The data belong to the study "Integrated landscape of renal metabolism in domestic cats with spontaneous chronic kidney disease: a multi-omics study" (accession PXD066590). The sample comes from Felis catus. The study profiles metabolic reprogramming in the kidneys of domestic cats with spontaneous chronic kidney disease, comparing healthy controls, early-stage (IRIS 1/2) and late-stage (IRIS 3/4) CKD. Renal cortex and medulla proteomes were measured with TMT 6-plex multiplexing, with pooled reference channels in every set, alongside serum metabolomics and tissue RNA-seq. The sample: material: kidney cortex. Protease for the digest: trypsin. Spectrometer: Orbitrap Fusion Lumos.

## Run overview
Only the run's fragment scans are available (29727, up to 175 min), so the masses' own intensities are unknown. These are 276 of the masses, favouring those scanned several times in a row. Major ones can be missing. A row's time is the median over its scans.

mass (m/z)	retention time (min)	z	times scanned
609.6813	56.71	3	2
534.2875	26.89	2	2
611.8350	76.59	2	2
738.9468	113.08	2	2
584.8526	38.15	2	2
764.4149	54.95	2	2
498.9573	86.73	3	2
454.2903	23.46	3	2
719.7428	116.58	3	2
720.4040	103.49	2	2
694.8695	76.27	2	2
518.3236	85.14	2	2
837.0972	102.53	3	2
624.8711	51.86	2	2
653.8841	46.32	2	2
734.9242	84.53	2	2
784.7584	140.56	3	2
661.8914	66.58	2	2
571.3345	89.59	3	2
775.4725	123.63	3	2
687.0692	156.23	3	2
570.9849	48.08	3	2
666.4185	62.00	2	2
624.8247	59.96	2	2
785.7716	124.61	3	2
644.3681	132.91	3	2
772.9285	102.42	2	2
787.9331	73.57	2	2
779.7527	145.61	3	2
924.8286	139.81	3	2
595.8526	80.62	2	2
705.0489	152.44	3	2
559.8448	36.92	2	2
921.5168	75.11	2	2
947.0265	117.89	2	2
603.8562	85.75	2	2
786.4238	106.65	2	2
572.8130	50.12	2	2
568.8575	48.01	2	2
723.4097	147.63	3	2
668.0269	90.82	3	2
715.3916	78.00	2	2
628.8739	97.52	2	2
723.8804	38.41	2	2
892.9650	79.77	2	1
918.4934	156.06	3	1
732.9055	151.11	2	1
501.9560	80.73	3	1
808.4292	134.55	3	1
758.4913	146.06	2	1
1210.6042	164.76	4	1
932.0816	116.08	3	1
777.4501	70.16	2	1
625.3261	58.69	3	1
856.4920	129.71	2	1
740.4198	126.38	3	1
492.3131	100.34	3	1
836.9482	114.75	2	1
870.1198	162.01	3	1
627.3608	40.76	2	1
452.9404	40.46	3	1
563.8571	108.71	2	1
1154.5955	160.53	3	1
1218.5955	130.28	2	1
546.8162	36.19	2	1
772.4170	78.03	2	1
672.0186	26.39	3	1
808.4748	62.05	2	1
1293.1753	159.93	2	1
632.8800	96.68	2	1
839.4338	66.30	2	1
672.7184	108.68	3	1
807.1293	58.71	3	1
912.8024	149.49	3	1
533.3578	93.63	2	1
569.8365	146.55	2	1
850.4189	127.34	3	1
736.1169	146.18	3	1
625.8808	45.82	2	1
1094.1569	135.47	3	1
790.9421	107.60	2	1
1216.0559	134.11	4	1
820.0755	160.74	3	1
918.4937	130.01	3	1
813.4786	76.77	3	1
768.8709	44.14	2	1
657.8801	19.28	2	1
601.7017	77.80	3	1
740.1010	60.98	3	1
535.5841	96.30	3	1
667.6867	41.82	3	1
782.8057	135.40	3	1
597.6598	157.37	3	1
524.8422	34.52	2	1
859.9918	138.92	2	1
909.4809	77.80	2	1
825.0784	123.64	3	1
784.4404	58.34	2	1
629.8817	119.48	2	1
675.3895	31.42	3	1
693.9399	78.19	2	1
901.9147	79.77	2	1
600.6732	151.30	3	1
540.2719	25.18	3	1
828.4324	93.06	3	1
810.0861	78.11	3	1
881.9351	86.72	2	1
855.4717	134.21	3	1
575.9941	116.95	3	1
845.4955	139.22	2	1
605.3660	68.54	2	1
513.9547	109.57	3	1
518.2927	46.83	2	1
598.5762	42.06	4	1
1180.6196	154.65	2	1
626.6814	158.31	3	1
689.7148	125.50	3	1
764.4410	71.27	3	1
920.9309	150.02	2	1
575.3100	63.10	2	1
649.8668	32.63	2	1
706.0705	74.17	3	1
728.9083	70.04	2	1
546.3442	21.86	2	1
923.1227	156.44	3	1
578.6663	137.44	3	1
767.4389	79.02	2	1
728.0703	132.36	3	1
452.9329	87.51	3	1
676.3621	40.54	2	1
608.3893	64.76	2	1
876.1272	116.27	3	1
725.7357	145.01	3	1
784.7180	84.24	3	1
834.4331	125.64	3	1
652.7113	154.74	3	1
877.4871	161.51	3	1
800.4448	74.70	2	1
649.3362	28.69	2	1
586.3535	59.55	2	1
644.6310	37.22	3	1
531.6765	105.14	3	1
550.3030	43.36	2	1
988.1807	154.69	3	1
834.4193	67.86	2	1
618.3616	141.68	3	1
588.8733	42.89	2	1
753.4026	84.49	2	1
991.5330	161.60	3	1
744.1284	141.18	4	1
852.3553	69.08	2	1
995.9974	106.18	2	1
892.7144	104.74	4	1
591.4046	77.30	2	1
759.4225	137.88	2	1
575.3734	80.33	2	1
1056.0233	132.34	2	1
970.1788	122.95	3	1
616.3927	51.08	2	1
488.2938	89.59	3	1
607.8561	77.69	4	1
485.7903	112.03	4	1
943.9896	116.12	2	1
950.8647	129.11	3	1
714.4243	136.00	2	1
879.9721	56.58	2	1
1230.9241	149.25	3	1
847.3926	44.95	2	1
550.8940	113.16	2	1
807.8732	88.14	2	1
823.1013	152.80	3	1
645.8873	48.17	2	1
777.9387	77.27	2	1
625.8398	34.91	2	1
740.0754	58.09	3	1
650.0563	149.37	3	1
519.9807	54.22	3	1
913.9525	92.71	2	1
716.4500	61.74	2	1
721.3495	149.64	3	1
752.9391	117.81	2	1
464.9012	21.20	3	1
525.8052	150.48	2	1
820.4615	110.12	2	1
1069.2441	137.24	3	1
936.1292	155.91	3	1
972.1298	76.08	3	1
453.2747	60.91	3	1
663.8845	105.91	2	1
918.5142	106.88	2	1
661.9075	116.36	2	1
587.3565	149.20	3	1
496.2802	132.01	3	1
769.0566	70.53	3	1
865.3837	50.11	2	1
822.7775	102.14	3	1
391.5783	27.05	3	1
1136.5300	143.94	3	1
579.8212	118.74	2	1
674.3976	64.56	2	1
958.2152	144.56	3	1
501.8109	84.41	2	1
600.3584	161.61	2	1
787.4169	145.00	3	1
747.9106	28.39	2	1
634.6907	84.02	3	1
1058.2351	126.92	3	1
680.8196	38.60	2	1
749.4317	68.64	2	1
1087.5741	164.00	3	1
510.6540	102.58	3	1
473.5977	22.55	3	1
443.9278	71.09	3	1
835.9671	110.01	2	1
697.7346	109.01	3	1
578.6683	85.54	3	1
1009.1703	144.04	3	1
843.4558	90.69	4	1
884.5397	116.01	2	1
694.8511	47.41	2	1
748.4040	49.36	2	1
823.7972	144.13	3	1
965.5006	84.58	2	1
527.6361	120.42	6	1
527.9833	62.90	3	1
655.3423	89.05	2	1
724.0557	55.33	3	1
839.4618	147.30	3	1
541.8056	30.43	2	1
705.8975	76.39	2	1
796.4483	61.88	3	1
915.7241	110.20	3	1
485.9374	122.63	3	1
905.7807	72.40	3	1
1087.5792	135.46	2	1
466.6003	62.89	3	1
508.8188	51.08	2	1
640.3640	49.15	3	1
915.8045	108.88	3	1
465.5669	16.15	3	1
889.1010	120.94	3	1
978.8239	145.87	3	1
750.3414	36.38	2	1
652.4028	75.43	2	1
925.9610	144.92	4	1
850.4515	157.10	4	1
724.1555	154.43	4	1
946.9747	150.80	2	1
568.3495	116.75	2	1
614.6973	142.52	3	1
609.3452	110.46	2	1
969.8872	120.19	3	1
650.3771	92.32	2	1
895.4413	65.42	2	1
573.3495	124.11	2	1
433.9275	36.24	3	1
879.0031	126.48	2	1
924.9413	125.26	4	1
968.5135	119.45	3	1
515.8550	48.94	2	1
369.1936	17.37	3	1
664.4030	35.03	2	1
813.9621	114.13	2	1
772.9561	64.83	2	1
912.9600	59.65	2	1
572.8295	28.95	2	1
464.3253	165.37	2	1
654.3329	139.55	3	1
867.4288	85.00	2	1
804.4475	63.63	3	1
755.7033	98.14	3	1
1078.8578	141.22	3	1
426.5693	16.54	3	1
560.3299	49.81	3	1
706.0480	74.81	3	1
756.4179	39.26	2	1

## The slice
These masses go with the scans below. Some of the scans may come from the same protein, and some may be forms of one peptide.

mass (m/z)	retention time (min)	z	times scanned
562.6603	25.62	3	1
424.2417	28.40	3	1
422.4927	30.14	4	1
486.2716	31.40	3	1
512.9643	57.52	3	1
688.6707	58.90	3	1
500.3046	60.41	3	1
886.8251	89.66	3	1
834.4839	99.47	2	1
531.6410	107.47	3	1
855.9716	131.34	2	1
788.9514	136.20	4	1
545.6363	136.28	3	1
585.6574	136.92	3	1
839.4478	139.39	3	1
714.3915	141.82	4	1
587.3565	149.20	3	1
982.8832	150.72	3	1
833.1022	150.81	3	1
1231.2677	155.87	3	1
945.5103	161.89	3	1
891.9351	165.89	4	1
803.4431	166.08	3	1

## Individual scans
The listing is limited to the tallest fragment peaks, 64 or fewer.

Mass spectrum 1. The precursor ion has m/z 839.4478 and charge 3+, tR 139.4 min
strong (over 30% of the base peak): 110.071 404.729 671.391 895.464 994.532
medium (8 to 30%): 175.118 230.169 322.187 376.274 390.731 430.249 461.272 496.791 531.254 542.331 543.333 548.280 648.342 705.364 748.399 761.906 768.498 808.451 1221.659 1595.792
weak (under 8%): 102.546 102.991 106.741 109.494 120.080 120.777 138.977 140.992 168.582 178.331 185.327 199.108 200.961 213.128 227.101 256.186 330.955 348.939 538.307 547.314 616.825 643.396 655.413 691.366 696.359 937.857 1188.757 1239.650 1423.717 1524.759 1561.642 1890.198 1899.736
Fragment assignments:
y1 +R	175.118
y2 +F	322.187
y4 +PE	548.280
y6 +TV	748.399
y7 +F	895.464
y8 +V	994.532
y10 +NL	1221.659
y12 +SD	1423.717
y13 +T	1524.759
y14 +A	1595.792
b2 +(+229.16)-AE	430.249
b3 +L	543.333
b4 +Q	671.391
b5 +H	808.451
b5 2+	404.729
b6 2+ +I	461.272
b7 2+ +A	496.791
b8 2+ +T	547.314
b10 2+ +SD	648.342
b11 2+ +N	705.364
b12 2+ +L	761.906
y4-NH3	531.254
b8-H2O 2+	538.307
b11-H2O 2+	696.359
a4	643.396
internal-PE-CO	199.108
internal-PE	227.101
imm. H	110.071
imm. F	120.080
cleaved tag	230.169
Likeliest peptide: (+229.16)-AELQHIATSDNLVFTVPEFR, 99%

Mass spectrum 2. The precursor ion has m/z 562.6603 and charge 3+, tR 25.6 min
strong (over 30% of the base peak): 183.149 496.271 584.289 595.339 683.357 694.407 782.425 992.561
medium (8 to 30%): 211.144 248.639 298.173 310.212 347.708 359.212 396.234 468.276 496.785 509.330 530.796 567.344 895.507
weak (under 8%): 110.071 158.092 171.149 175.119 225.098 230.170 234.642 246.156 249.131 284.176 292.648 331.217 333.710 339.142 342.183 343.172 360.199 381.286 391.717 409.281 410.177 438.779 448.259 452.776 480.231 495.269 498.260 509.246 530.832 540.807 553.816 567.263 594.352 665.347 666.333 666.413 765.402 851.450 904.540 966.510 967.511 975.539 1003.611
Fragment assignments:
y1 +R	175.119
y2 +A	246.156
y3 +N	360.199
y4 2+ +H	249.131
y5 +S	584.289
y5 2+	292.648
y6 +V	683.357
y6 2+	342.183
y7 +V	782.425
y7 2+	391.717
y8 +I	895.507
y8 2+	448.259
y9 +P	992.561
y9 2+	496.785
b1 +(+229.16)-E	359.212
b2 +H	496.271
b2 2+	248.639
b3 +V	595.339
b3 2+	298.173
b4 +V	694.407
b4 2+	347.708
b5 2+ +P	396.234
b6 +I	904.540
b6 2+	452.776
b7 +V	1003.611
y1-NH3	158.092
y3-NH3	343.172
y4-NH3	480.231
y5-NH3	567.263
y6-H2O	665.347
y6-NH3	666.333
y7-NH3	765.402
y9-NH3	975.539
a1	331.217
a2	468.276
a3	567.344
a4	666.413
internal-PI-CO	183.149
internal-PI	211.144
internal-SH	225.098
internal-VPI	310.212
internal-SHN	339.142
internal-VVPI	409.281
internal-SHNA	410.177
imm. H	110.071
cleaved tag	230.170
Likeliest peptide: (+229.16)-EHVVPIVVSHNAR, 99%

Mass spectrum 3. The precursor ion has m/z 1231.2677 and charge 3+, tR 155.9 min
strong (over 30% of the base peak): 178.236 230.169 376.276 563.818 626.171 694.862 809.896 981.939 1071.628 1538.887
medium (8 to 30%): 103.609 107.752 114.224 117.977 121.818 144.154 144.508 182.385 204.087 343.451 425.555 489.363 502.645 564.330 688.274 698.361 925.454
Fragment assignments:
y1 +K(+229.16)	376.276
y2 +I	489.363
b5 2+	563.818
b7 2+ +FD	694.862
b9 2+ +DD	809.896
b12 2+ +NDD	981.939
cleaved tag	230.169
Likeliest peptide: (+229.16)-YNFK(+229.16)DFDDDNDDFLTMAEC(+57.02)QFIIK(+229.16), 90%

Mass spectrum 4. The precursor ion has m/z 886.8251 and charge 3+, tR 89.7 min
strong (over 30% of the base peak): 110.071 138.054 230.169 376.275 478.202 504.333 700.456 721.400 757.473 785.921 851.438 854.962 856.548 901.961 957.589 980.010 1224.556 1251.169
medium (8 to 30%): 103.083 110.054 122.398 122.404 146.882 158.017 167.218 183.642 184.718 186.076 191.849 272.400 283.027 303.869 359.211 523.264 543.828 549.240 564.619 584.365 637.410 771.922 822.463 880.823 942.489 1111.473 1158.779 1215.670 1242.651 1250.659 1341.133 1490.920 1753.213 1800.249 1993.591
Fragment assignments:
y1 +K(+229.16)	376.275
y2 +Q	504.333
y4 +PV	700.456
y5 +G	757.473
y6 +V	856.548
y7 +T	957.589
b1 +(+229.16)-E	359.211
b6 2+	543.828
b9 2+ +PEE	721.400
b10 2+ +E	785.921
b11 2+ +M	851.438
b12 2+ +T	901.961
b14 2+ +VG	980.010
b13-H2O 2+	942.489
parent-H2O 3+	880.823
cleaved tag	230.169
Likeliest peptide: (+229.16)-EAGELK(+229.16)PEEEMTVGPVQK(+229.16), 99%

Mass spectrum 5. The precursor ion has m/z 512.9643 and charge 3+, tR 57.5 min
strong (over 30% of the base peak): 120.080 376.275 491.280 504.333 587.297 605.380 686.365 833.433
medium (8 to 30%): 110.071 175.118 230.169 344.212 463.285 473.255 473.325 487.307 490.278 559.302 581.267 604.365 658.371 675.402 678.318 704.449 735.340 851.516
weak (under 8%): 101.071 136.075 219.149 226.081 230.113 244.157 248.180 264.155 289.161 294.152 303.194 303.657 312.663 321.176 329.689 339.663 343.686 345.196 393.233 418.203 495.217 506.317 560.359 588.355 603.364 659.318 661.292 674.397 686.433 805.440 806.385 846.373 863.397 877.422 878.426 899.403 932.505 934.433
Fragment assignments:
y1 +K(+229.16)	376.275
y2 +Q	504.333
y3 +T	605.380
y3 2+	303.194
y4 +V	704.449
y5 +F	851.516
b1 +(+229.16)-D	345.196
b2 +Q	473.255
b3 +N	587.297
b4 +V	686.365
b5 +F	833.433
b6 +V	932.505
y2-NH3	487.307
y2-NH3 2+	244.157
y3-NH3	588.355
y4-H2O	686.433
y4-NH3 2+	344.212
a3	559.302
a4	658.371
a5	805.440
internal-TQ	230.113
imm. Q	101.071
imm. F	120.080
cleaved tag	230.169
Likeliest peptide: (+229.16)-DQNVFVTQK(+229.16), 99%
Likely also present: (+229.16)-NFIAQGPYENR (3+, m/z 513.27): y1 175.118, y2 289.161, y3 418.203, b2 491.280, y4 581.267, b3 604.365, b4 675.402, y5 678.318, y6 735.340, y7 863.397, y8 934.433

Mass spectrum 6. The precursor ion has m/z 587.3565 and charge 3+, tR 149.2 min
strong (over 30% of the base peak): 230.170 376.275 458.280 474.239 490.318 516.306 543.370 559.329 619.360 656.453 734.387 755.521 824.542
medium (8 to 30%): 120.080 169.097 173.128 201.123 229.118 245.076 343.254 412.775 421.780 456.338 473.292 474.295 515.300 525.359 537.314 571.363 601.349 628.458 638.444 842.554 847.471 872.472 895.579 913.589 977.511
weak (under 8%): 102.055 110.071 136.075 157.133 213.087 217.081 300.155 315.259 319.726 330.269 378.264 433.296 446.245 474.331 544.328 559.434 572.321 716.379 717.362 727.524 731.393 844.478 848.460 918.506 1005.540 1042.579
Fragment assignments:
y1 +K(+229.16)	376.275
y2 +N	490.318
y3 +E	619.360
y4 +D	734.387
y5 +L	847.471
y6 +A	918.506
y7 +S	1005.540
b1 +(+229.16)-L	343.254
b2 +I	456.338
b3 +S	543.370
b4 +L	656.453
b5 +V	755.521
b6 +S	842.554
b7 +A	913.589
y2-NH3	473.292
y3-H2O	601.349
y4-H2O	716.379
y4-NH3	717.362
b3-H2O	525.359
b4-H2O	638.444
b6-H2O	824.542
b7-H2O	895.579
a1	315.259
a4	628.458
a5	727.524
internal-IS-CO	173.128
internal-IS	201.123
internal-DE-CO	217.081
internal-LD	229.118
internal-DE	245.076
internal-ALD	300.155
imm. E	102.055
cleaved tag	230.170
Likeliest peptide: (+229.16)-LISLVSALDENK(+229.16), 99%

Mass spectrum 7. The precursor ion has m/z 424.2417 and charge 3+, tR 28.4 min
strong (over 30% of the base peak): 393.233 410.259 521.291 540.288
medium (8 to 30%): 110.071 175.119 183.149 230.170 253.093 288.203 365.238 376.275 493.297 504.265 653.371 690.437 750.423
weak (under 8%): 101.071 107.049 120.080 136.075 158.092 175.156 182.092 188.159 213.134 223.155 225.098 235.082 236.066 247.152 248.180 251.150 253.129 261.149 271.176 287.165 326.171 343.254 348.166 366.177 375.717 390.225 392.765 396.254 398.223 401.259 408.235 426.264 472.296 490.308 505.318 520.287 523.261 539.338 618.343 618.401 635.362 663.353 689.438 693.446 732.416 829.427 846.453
Fragment assignments:
y1 +R	175.119
y2 +I	288.203
y3 2+ +H	213.134
y4 +D	540.288
y5 +I	653.371
y6 +P	750.423
y6 2+	375.717
b1 +(+229.16)-Y	393.233
b2 +Q	521.291
b3 +P	618.343
b5 +ID	846.453
y1-NH3	158.092
y2-NH3	271.176
y3-NH3	408.235
y4-NH3	523.261
y5-H2O	635.362
y6-H2O	732.416
b2-NH3	504.265
b5-NH3	829.427
a1	365.238
a2	493.297
internal-HI-CO	223.155
internal-DH-CO	225.098
internal-HI	251.150
internal-DH	253.093
internal-PID	326.171
internal-IDH	366.177
imm. Q	101.071
imm. H	110.071
imm. Y	136.075
cleaved tag	230.170
Likeliest peptide: (+229.16)-YQPIDHIR, 99%

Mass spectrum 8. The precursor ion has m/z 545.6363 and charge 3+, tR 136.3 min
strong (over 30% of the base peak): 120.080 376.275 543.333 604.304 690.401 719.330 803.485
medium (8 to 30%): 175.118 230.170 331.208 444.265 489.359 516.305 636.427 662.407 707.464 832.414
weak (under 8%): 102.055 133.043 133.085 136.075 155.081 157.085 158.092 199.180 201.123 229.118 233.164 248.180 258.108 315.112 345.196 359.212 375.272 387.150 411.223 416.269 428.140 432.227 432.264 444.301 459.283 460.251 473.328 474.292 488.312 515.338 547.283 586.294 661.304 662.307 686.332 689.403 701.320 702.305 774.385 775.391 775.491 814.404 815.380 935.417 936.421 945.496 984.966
Fragment assignments:
y1 +R	175.118
y3 +GV	331.208
y4 +E	460.251
y5 +S	547.283
y6 +G	604.304
y7 +D	719.330
y8 +I	832.414
y9 +L	945.496
b1 +(+229.16)-D	345.196
b2 +V	444.265
b3 +V	543.333
b4 +F	690.401
b5 +L	803.485
y1-NH3	158.092
y6-H2O	586.294
y7-H2O	701.320
y7-NH3	702.305
y8-H2O	814.404
y8-NH3	815.380
a2	416.269
a3	515.338
a4	662.407
a5	775.491
internal-ID-CO	201.123
internal-ID	229.118
imm. E	102.055
imm. F	120.080
cleaved tag	230.170
Likeliest peptide: (+229.16)-DVVFLIDGSEGVR, 99%

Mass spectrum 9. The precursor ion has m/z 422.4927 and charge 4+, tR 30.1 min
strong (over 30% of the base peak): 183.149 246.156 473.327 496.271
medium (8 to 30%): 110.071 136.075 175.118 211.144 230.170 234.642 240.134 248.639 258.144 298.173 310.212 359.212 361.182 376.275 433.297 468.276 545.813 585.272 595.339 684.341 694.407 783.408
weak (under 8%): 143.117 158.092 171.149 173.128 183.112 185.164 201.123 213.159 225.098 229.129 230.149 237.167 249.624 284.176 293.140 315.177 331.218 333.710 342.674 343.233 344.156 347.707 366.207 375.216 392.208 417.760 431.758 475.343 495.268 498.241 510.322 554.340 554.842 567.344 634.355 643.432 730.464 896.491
Compared with scan 2, this peptide measures about 0.98 Da heavier. Shared peaks include scan 2's b2, b2 2+, b3, b3 2+, b4, b4 2+, y1 and y2. Moved by the same mass, divided by the ion's charge: scan 2's y3 to 361.182, y4 2+ to 249.624, y5 to 585.272, y5 2+ to 293.140, y6 to 684.341.
Fragment assignments:
y1 +R	175.118
y2 +A	246.156
y3 +N(+0.98)	361.182
y4 +H	498.241
y4 2+	249.624
y5 +S	585.272
y5 2+	293.140
y6 +V	684.341
y6 2+	342.674
y7 +V	783.408
y7 2+	392.208
y8 +I	896.491
b1 +(+229.16)-E	359.212
b2 +H	496.271
b2 2+	248.639
b3 +V	595.339
b3 2+	298.173
b4 +V	694.407
b4 2+	347.707
y1-NH3	158.092
y2-NH3	229.129
y3-NH3	344.156
a1	331.218
a2	468.276
a3	567.344
internal-PI-CO	183.149
internal-IV-CO	185.164
internal-PI	211.144
internal-IV	213.159
internal-SH	225.098
internal-VPI	310.212
imm. H	110.071
cleaved tag	230.170
Likeliest peptide: (+229.16)-EHVVPIVVSHN(+0.98)AR, 99%

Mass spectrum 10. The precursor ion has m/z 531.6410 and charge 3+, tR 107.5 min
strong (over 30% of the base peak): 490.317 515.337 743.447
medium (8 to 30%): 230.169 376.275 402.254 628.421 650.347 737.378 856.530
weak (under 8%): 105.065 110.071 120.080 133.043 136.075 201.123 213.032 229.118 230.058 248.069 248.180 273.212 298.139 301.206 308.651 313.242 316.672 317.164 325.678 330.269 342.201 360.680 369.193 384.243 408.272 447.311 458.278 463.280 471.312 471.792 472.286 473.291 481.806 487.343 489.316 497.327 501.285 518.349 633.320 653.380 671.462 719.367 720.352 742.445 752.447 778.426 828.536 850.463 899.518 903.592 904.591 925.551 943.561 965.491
Fragment assignments:
y1 +K(+229.16)	376.275
y2 +N	490.317
y3 +C(+57.02)	650.347
y3 2+	325.678
y4 +S	737.378
y4 2+	369.193
y5 +L	850.463
y6 +D	965.491
b1 +(+229.16)-A	301.206
b2 +T	402.254
b3 +I	515.337
b4 +L	628.421
b5 +D	743.447
b6 +L	856.530
b7 +S	943.561
y2-NH3	473.291
y3-NH3	633.320
y3-NH3 2+	317.164
y4-H2O	719.367
y4-NH3	720.352
y4-NH3 2+	360.680
b2-H2O	384.243
b3-H2O	497.327
b7-H2O	925.551
a1	273.212
a3	487.343
a6	828.536
internal-LS	201.123
internal-LD	229.118
internal-SC(+57.02)-H2O	230.058
internal-SC(+57.02)	248.069
internal-ILD	342.201
imm. C(cam)	133.043
cleaved tag	230.169
Likeliest peptide: (+229.16)-ATILDLSC(+57.02)NK(+229.16), 99%

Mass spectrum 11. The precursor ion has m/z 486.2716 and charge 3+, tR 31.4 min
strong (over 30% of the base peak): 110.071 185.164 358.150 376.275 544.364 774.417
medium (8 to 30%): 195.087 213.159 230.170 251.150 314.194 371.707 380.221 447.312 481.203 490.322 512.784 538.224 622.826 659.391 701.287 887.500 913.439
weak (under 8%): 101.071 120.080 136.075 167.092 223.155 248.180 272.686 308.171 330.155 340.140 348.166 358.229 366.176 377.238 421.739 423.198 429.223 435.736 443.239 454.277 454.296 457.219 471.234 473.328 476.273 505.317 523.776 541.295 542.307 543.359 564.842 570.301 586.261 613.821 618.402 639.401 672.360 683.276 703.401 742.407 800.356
Fragment assignments: -
Likeliest peptide: unidentified

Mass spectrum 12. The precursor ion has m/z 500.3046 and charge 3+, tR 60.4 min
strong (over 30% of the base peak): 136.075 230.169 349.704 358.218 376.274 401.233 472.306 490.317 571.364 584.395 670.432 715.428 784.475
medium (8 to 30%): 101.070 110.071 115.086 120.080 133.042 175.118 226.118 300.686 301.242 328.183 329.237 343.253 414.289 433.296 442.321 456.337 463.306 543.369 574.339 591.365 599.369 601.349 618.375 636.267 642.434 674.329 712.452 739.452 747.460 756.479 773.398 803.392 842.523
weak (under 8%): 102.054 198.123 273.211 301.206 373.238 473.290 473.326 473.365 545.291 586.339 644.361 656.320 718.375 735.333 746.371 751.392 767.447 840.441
Fragment assignments:
y1 +K(+229.16)	376.274
y2 +N	490.317
y3 +Q	618.375
y4 +P	715.428
y4 2+	358.218
b1 +(+229.16)-V	329.237
b2 +L	442.321
b3 +E	571.364
b4 +V	670.432
b5 +N	784.475
y2-H2O	472.306
y2-NH3	473.290
y3-NH3	601.349
y4-NH3 2+	349.704
b5-NH3	767.447
a1	301.242
a3	543.369
a4	642.434
a5	756.479
internal-PQ-CO	198.123
internal-PQ	226.118
imm. Q	101.070
imm. E	102.054
cleaved tag	230.169
Likeliest peptide: (+229.16)-VLEVNPQNK(+229.16), 99%

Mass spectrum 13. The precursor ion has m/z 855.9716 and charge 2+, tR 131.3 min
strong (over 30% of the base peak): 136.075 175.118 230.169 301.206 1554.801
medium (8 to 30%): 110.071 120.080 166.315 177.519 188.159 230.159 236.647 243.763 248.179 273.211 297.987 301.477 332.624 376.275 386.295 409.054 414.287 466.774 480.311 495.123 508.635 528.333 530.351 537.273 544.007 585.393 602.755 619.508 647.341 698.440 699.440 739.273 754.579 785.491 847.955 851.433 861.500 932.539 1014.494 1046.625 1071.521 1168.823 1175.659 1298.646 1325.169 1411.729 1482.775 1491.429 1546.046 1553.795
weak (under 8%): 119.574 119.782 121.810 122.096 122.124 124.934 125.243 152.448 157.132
Fragment assignments:
y1 +R	175.118
y4 +YAQ	537.273
b1 +(+229.16)-A	301.206
b2 +L	414.287
b3 +N	528.333
b5 +LG	698.440
b6 +Y	861.500
b7 +A	932.539
a1	273.211
a2	386.295
imm. Y	136.075
cleaved tag	230.169
Likeliest peptide: (+229.16)-ALNLGYALEYAQR, 99%

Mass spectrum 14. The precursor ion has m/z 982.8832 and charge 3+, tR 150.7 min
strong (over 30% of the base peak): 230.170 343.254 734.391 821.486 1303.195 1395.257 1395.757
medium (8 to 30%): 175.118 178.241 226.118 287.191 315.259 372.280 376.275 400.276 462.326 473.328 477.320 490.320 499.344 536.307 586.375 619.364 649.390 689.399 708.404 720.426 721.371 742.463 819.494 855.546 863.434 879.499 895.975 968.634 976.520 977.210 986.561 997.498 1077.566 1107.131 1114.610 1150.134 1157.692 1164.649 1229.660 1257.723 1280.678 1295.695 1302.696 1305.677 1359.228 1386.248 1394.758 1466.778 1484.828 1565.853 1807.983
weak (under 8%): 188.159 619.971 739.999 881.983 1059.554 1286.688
Fragment assignments:
y1 +K(+229.16)	376.275
y2 +C(+57.02)	536.307
y3 +L	649.390
y4 +A	720.426
y5 +V	819.494
y8 +PQL	1157.692
y12 2+	821.486
y17 2+	1107.131
y18 2+ +D	1164.649
y20 2+ +FE	1302.696
b1 +(+229.16)-L	343.254
b2 +F	490.320
b3 +E	619.364
b4 +D	734.391
b5 +E	863.434
b6 +L	976.520
b7 +T	1077.566
b9 +LD	1305.677
b7-H2O	1059.554
a1	315.259
a2	462.326
parent-NH3 3+	977.210
cleaved tag	230.170
y20 2+ isotope	1303.195
Likeliest peptide: (+229.16)-LFEDELTLDNLTRPQLVALC(+57.02)K(+229.16), 99%

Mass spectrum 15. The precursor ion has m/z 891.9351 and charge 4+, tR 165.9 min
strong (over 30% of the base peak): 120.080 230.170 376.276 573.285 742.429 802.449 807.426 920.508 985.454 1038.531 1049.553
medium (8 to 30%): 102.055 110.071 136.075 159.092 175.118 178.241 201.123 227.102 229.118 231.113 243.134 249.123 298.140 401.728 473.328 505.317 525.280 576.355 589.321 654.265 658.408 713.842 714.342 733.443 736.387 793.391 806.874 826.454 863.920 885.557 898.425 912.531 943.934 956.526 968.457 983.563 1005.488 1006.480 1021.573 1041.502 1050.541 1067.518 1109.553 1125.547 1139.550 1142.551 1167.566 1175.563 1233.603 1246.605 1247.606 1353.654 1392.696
Fragment assignments:
y1 +R	175.118
y7	826.454
y9 +PD	1038.531
y10 +E	1167.566
y11 +W	1353.654
b3 +(+229.16)-LMD	589.321
b4 +F	736.387
b5 +A	807.426
b6 +I	920.508
b7 +E	1049.553
b10 +VED	1392.696
imm. E	102.055
imm. H	110.071
imm. F	120.080
imm. W	159.092
cleaved tag	230.170
Likeliest peptide: (+229.16)-LMDFAIEVEDVEGTFGLDWEPDSSHVQLR isolated at M+1, 90%

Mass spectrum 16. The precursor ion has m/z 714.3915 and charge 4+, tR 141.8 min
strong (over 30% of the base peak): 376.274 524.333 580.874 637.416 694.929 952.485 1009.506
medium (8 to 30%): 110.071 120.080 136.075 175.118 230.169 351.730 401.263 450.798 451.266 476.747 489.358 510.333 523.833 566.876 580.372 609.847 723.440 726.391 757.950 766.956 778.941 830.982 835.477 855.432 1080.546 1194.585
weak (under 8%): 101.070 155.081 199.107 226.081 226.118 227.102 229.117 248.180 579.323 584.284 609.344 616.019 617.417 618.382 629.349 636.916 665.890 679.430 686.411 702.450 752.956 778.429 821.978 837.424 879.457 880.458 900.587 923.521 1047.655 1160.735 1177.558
Fragment assignments:
y1 +R	175.118
y3 +YI	451.266
y4 +Q	579.323
y5 +F	726.391
y6 +E	855.432
y7 +P	952.485
y7 2+	476.747
y8 +G	1009.506
y9 +A	1080.546
y10 +N	1194.585
b2 +(+229.16)-K(+229.16)D	702.450
b2 2+	351.730
b3 2+ +V	401.263
b4 +V	900.587
b4 2+	450.798
b5 +F	1047.655
b5 2+	524.333
b6 +L	1160.735
b6 2+	580.874
b7 2+ +I	637.416
b8 2+ +D	694.929
b9 2+ +G	723.440
b10 2+ +S	766.956
b11 2+ +Q	830.982
b13 2+ +NA	923.521
y6-H2O	837.424
y10-NH3	1177.558
b8-NH3 2+	686.411
b10-H2O 2+	757.950
b11-H2O 2+	821.978
internal-GP	155.081
internal-PE-CO	199.107
internal-AGP	226.118
internal-PE	227.102
internal-ID	229.117
imm. Q	101.070
imm. F	120.080
imm. Y	136.075
cleaved tag	230.169
Likeliest peptide: (+229.16)-K(+229.16)DVVFLIDGSQNAGPEFQYIR, 99%

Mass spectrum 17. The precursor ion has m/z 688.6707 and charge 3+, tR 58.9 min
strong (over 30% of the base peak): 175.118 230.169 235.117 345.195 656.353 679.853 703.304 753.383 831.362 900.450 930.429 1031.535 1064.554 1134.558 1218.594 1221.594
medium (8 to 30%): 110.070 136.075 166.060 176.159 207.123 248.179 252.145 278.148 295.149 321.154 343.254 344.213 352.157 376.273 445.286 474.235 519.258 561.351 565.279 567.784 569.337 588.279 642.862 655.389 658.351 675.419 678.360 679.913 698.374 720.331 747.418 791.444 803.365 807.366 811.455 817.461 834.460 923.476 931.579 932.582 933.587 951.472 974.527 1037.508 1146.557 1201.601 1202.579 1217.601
Fragment assignments:
y1 +R	175.118
y6	753.383
y7 +F	900.450
y8 +H	1037.508
y8 2+	519.258
y9 +P	1134.558
y9 2+	567.784
b1 +(+229.16)-D	345.195
b2 +E	474.235
b3 +N	588.279
b4 +D	703.304
b5 +Q	831.362
b6 +V	930.429
b12 2+	807.366
y2-NH3	321.154
a5	803.365
internal-PH-CO	207.123
internal-PH	235.117
imm. H	110.070
imm. Y	136.075
cleaved tag	230.169
Likeliest peptide: (+229.16)-DENDQVPHFSQSIYR, 99%

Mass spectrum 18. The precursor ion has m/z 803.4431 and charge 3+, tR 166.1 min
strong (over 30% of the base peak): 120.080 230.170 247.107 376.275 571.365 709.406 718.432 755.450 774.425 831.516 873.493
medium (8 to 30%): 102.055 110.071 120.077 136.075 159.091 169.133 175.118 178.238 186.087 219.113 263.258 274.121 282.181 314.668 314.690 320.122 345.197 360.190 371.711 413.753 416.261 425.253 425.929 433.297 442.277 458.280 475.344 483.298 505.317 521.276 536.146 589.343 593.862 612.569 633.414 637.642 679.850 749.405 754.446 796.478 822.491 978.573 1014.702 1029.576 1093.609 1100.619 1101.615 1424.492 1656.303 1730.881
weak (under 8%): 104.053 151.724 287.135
Fragment assignments:
y1 +R	175.118
y4 +PAV	442.277
y5 +F	589.343
y7 +GQ	774.425
y8 +V	873.493
y10 +NL	1100.619
b1 +(+229.16)-D	345.197
b2 +I	458.280
b3 +L	571.365
b4 +F	718.432
b5 +L	831.516
b7 +FD	1093.609
y4-NH3	425.253
internal-AN	186.087
internal-FDG	320.122
imm. F	120.080
cleaved tag	230.170
y10 isotope	1101.615
Likeliest peptide: (+229.16)-DILFLFDGSANLVGQFPAVR, 99%

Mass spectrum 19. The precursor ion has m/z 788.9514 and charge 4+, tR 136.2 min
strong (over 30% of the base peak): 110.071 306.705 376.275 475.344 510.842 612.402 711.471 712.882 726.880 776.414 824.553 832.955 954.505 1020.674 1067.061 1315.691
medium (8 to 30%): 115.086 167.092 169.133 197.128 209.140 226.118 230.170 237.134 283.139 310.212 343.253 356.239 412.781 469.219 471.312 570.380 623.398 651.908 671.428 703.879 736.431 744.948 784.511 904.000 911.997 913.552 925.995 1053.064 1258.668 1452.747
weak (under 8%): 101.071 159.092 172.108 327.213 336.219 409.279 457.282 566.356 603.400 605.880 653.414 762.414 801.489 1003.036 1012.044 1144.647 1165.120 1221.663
Fragment assignments:
y1 +K(+229.16)	376.275
y2 +V	475.344
y3 +H	612.402
y3 2+	306.705
y4 +V	711.471
y4 2+	356.239
y5 +L	824.553
y5 2+	412.781
y7 +PV	1020.674
y7 2+	510.842
y9 2+ +PQ	623.398
y10 2+ +G	651.908
y11 2+ +W	744.948
y12 2+ +L	801.489
b1 +(+229.16)-L	343.253
b2 +Q	471.312
b3 +V	570.380
b4 +T	671.428
b5 +L	784.511
b6 +E	913.552
b9 +TED	1258.668
b10 +G	1315.691
b11 +H	1452.747
b11 2+	726.880
b12 2+ +V	776.414
b13 2+ +L	832.955
b14 2+ +W	925.995
b15 2+ +G	954.505
b16 2+ +P	1003.036
b17 2+ +Q	1067.061
b19 2+ +PV	1165.120
b20 2+ +L	1221.663
y8-NH3 2+	566.356
y11-NH3 2+	736.431
b4-H2O	653.414
internal-PV-CO	169.133
internal-PV	197.128
internal-HV-CO	209.140
internal-PQ	226.118
internal-HV	237.134
internal-GPQ	283.139
internal-PVL	310.212
internal-PVLV	409.279
internal-WGPQ	469.219
imm. Q	101.071
imm. H	110.071
imm. W	159.092
cleaved tag	230.170
Likeliest peptide: (+229.16)-LQVTLETEDGHVLWGPQPVLVHVK(+229.16), 99%

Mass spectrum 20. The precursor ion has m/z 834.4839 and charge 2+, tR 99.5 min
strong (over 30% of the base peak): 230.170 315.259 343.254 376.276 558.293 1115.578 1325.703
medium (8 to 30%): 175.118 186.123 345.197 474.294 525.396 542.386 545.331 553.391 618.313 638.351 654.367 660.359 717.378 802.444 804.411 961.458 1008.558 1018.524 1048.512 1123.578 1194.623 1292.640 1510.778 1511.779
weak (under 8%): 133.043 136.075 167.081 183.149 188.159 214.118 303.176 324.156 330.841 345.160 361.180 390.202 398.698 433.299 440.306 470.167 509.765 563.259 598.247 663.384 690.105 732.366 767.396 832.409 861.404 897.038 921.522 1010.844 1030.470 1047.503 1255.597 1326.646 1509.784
Fragment assignments:
y1 +K(+229.16)	376.276
y2 +G	433.299
y4 +TE	663.384
y7 +PEE	1018.524
y7 2+	509.765
y8 +P	1115.578
y8 2+	558.293
y10 +PL	1325.703
b1 +(+229.16)-L	343.254
b2 +P	440.306
b3 +L	553.391
a1	315.259
a3	525.396
internal-PPE	324.156
cleaved tag	230.170
Likeliest peptide: (+229.16)-LPLPPEETEGK(+229.16), 99%

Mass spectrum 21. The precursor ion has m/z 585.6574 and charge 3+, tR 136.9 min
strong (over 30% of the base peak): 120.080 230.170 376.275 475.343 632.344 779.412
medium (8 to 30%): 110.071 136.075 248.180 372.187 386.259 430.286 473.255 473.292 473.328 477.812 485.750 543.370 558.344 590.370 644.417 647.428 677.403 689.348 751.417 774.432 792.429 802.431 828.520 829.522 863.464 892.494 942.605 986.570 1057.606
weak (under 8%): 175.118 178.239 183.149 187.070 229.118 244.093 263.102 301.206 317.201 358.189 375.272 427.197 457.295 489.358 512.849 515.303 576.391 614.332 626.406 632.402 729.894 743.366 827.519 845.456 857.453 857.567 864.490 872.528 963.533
Fragment assignments:
y1 +K(+229.16)	376.275
y2 +V	475.343
y3 +D	590.370
y4 +S	677.403
y5 +D	792.429
y6 +A	863.464
b1 +(+229.16)-S	317.201
b2 +L	430.286
b4 +SD	632.344
b5 +F	779.412
b6 +L	892.494
b7 +A	963.533
y6-H2O	845.456
b4-H2O	614.332
a5	751.417
internal-AD	187.070
internal-DF	263.102
imm. F	120.080
cleaved tag	230.170
Likeliest peptide: (+229.16)-SLSDFLADSDVK(+229.16), 99%

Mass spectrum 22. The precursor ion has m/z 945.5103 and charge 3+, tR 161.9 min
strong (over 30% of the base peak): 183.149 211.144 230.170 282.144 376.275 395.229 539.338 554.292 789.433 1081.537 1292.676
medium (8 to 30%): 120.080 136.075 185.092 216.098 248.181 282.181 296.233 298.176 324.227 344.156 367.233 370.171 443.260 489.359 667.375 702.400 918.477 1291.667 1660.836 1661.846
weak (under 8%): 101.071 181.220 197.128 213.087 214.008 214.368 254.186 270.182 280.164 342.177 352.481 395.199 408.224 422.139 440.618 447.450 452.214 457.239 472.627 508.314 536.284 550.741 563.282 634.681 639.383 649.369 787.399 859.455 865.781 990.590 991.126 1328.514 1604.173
Fragment assignments:
y1 +K(+229.16)	376.275
y2 +Y	539.338
y3 +Y	702.400
y4 +S	789.433
y5 +E	918.477
y6 +Y	1081.537
y8 +PL	1291.667
y12	1660.836
b2 +(+42.01)-AA	185.092
b3 +P	282.144
b4 +L	395.229
b5 +I	508.314
a4	367.233
internal-PL-CO	183.149
internal-PL	211.144
internal-SQ	216.098
internal-PLS-H2O	280.164
internal-APL	282.181
internal-PLS	298.176
internal-PLI	324.227
internal-SQQ	344.156
internal-PTGN	370.171
internal-LSQQ	457.239
internal-PLSQQ	554.292
internal-PLSQQI	667.375
imm. Q	101.071
imm. Y	136.075
cleaved tag	230.170
Likeliest peptide: (+42.01)-AAPLIPLSQQIPTGNPLYESYYK(+229.16), 99%

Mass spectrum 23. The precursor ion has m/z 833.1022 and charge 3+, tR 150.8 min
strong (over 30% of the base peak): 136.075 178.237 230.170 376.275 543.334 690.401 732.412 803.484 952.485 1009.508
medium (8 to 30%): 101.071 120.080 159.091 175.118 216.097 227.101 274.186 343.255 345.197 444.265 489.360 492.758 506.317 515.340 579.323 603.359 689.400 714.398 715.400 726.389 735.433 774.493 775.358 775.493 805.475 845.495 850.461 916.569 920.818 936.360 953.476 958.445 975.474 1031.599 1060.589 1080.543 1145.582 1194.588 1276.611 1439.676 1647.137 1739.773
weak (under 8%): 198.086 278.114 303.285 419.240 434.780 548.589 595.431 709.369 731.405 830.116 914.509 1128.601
Relative to scan 16, the neutral mass is about 357.25 Da lighter. Recurring here: that scan's y1, y4, y5, y7, y8, y9 and y10. Shifted by that mass: scan 16's b2 to 345.197 (b1 here), b4 to 543.334 (b3 here), b5 to 690.401 (b4 here), b6 to 803.484 (b5 here).
Fragment assignments:
y1 +R	175.118
y4 +QYI	579.323
y5 +F	726.389
y7 +PE	952.485
y8 +G	1009.508
y9 +A	1080.543
y10 +N	1194.588
b1 +(+229.16)-D	345.197
b2 +V	444.265
b3 +V	543.334
b4 +F	690.401
b5 +L	803.484
b6 +I	916.569
b7 +D	1031.599
y5-NH3	709.369
a3	515.340
a5	775.493
internal-SQ-H2O	198.086
internal-SQ	216.097
internal-PE	227.101
imm. Q	101.071
imm. F	120.080
imm. Y	136.075
cleaved tag	230.170
Likeliest peptide: (+229.16)-DVVFLIDGSQNAGPEFQYIR, 99%
Likely also present: (+229.16)-LYPELSQYMGLSLNEEEVR (3+, m/z 833.76): y2 274.186, b2 506.317, b4 732.412, y6 775.358, b5 845.495, y8 975.474, b7 1060.589, y10 1145.582, y11 1276.611, y12 1439.676

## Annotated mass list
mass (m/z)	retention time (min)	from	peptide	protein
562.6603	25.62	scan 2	(+229.16)-EHVVPIVVSHNAR	CDH16
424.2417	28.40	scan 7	(+229.16)-YQPIDHIR	ANO10
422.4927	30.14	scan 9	(+229.16)-EHVVPIVVSHN(+0.98)AR	CDH16
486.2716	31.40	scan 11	unassigned	-
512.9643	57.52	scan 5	(+229.16)-DQNVFVTQK(+229.16)	COL6A3
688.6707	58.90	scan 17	(+229.16)-DENDQVPHFSQSIYR	CDH16
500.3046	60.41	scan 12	(+229.16)-VLEVNPQNK(+229.16)	FKBP5
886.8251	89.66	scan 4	(+229.16)-EAGELK(+229.16)PEEEMTVGPVQK(+229.16)	COPB1
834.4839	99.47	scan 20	(+229.16)-LPLPPEETEGK(+229.16)	CDH16
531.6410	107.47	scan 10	(+229.16)-ATILDLSC(+57.02)NK(+229.16)	LRRC59
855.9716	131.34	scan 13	(+229.16)-ALNLGYALEYAQR	COL6A3
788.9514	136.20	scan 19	(+229.16)-LQVTLETEDGHVLWGPQPVLVHVK(+229.16)	CDH16
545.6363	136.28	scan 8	(+229.16)-DVVFLIDGSEGVR	COL6A3
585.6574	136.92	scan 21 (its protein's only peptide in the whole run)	(+229.16)-SLSDFLADSDVK(+229.16)	AIG1-type G domain-containing protein (A0ABI8AAK3) (rests on one peptide)
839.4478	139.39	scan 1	(+229.16)-AELQHIATSDNLVFTVPEFR	COL6A3
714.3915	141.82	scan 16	(+229.16)-K(+229.16)DVVFLIDGSQNAGPEFQYIR	COL6A3
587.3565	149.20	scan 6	(+229.16)-LISLVSALDENK(+229.16)	LETM1
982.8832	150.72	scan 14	(+229.16)-LFEDELTLDNLTRPQLVALC(+57.02)K(+229.16)	LETM1
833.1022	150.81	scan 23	(+229.16)-DVVFLIDGSQNAGPEFQYIR	COL6A3
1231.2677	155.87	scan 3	(+229.16)-YNFK(+229.16)DFDDDNDDFLTMAEC(+57.02)QFIIK(+229.16)	ANO10
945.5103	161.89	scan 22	(+42.01)-AAPLIPLSQQIPTGNPLYESYYK(+229.16)	EPS15L1
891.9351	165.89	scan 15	(+229.16)-LMDFAIEVEDVEGTFGLDWEPDSSHVQLR isolated at M+1	CDH16
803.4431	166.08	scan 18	(+229.16)-DILFLFDGSANLVGQFPAVR	COL6A3

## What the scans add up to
- Scans 1, 5, 8, 13, 16, 18 and 23: 7 peptides of Collagen type VI alpha 3 chain (COL6A3, A0ABI7X184). These scans cover residues 181-200, 631-650, 707-719, 823-835, 1026-1046 and 1642-1650 of its 2972 residues.
- Scans 2, 9, 15, 17, 19 and 20: 5 peptides of Cadherin domain-containing protein (CDH16, A0ABI7W4K3). These scans cover residues 44-54, 94-132, 485-513 and 739-751 of its 829 residues.
- Scans 3 and 7: 2 peptides of Anoctamin (ANO10, A0ABI7WDH8). These scans cover residues 106-129 and 194-201 of its 732 residues.
- Scans 6 and 14: 2 peptides of Mitochondrial proton/calcium exchanger protein (LETM1, A0ABI7YK53). These scans cover residues 310-330 and 668-679 of its 805 residues.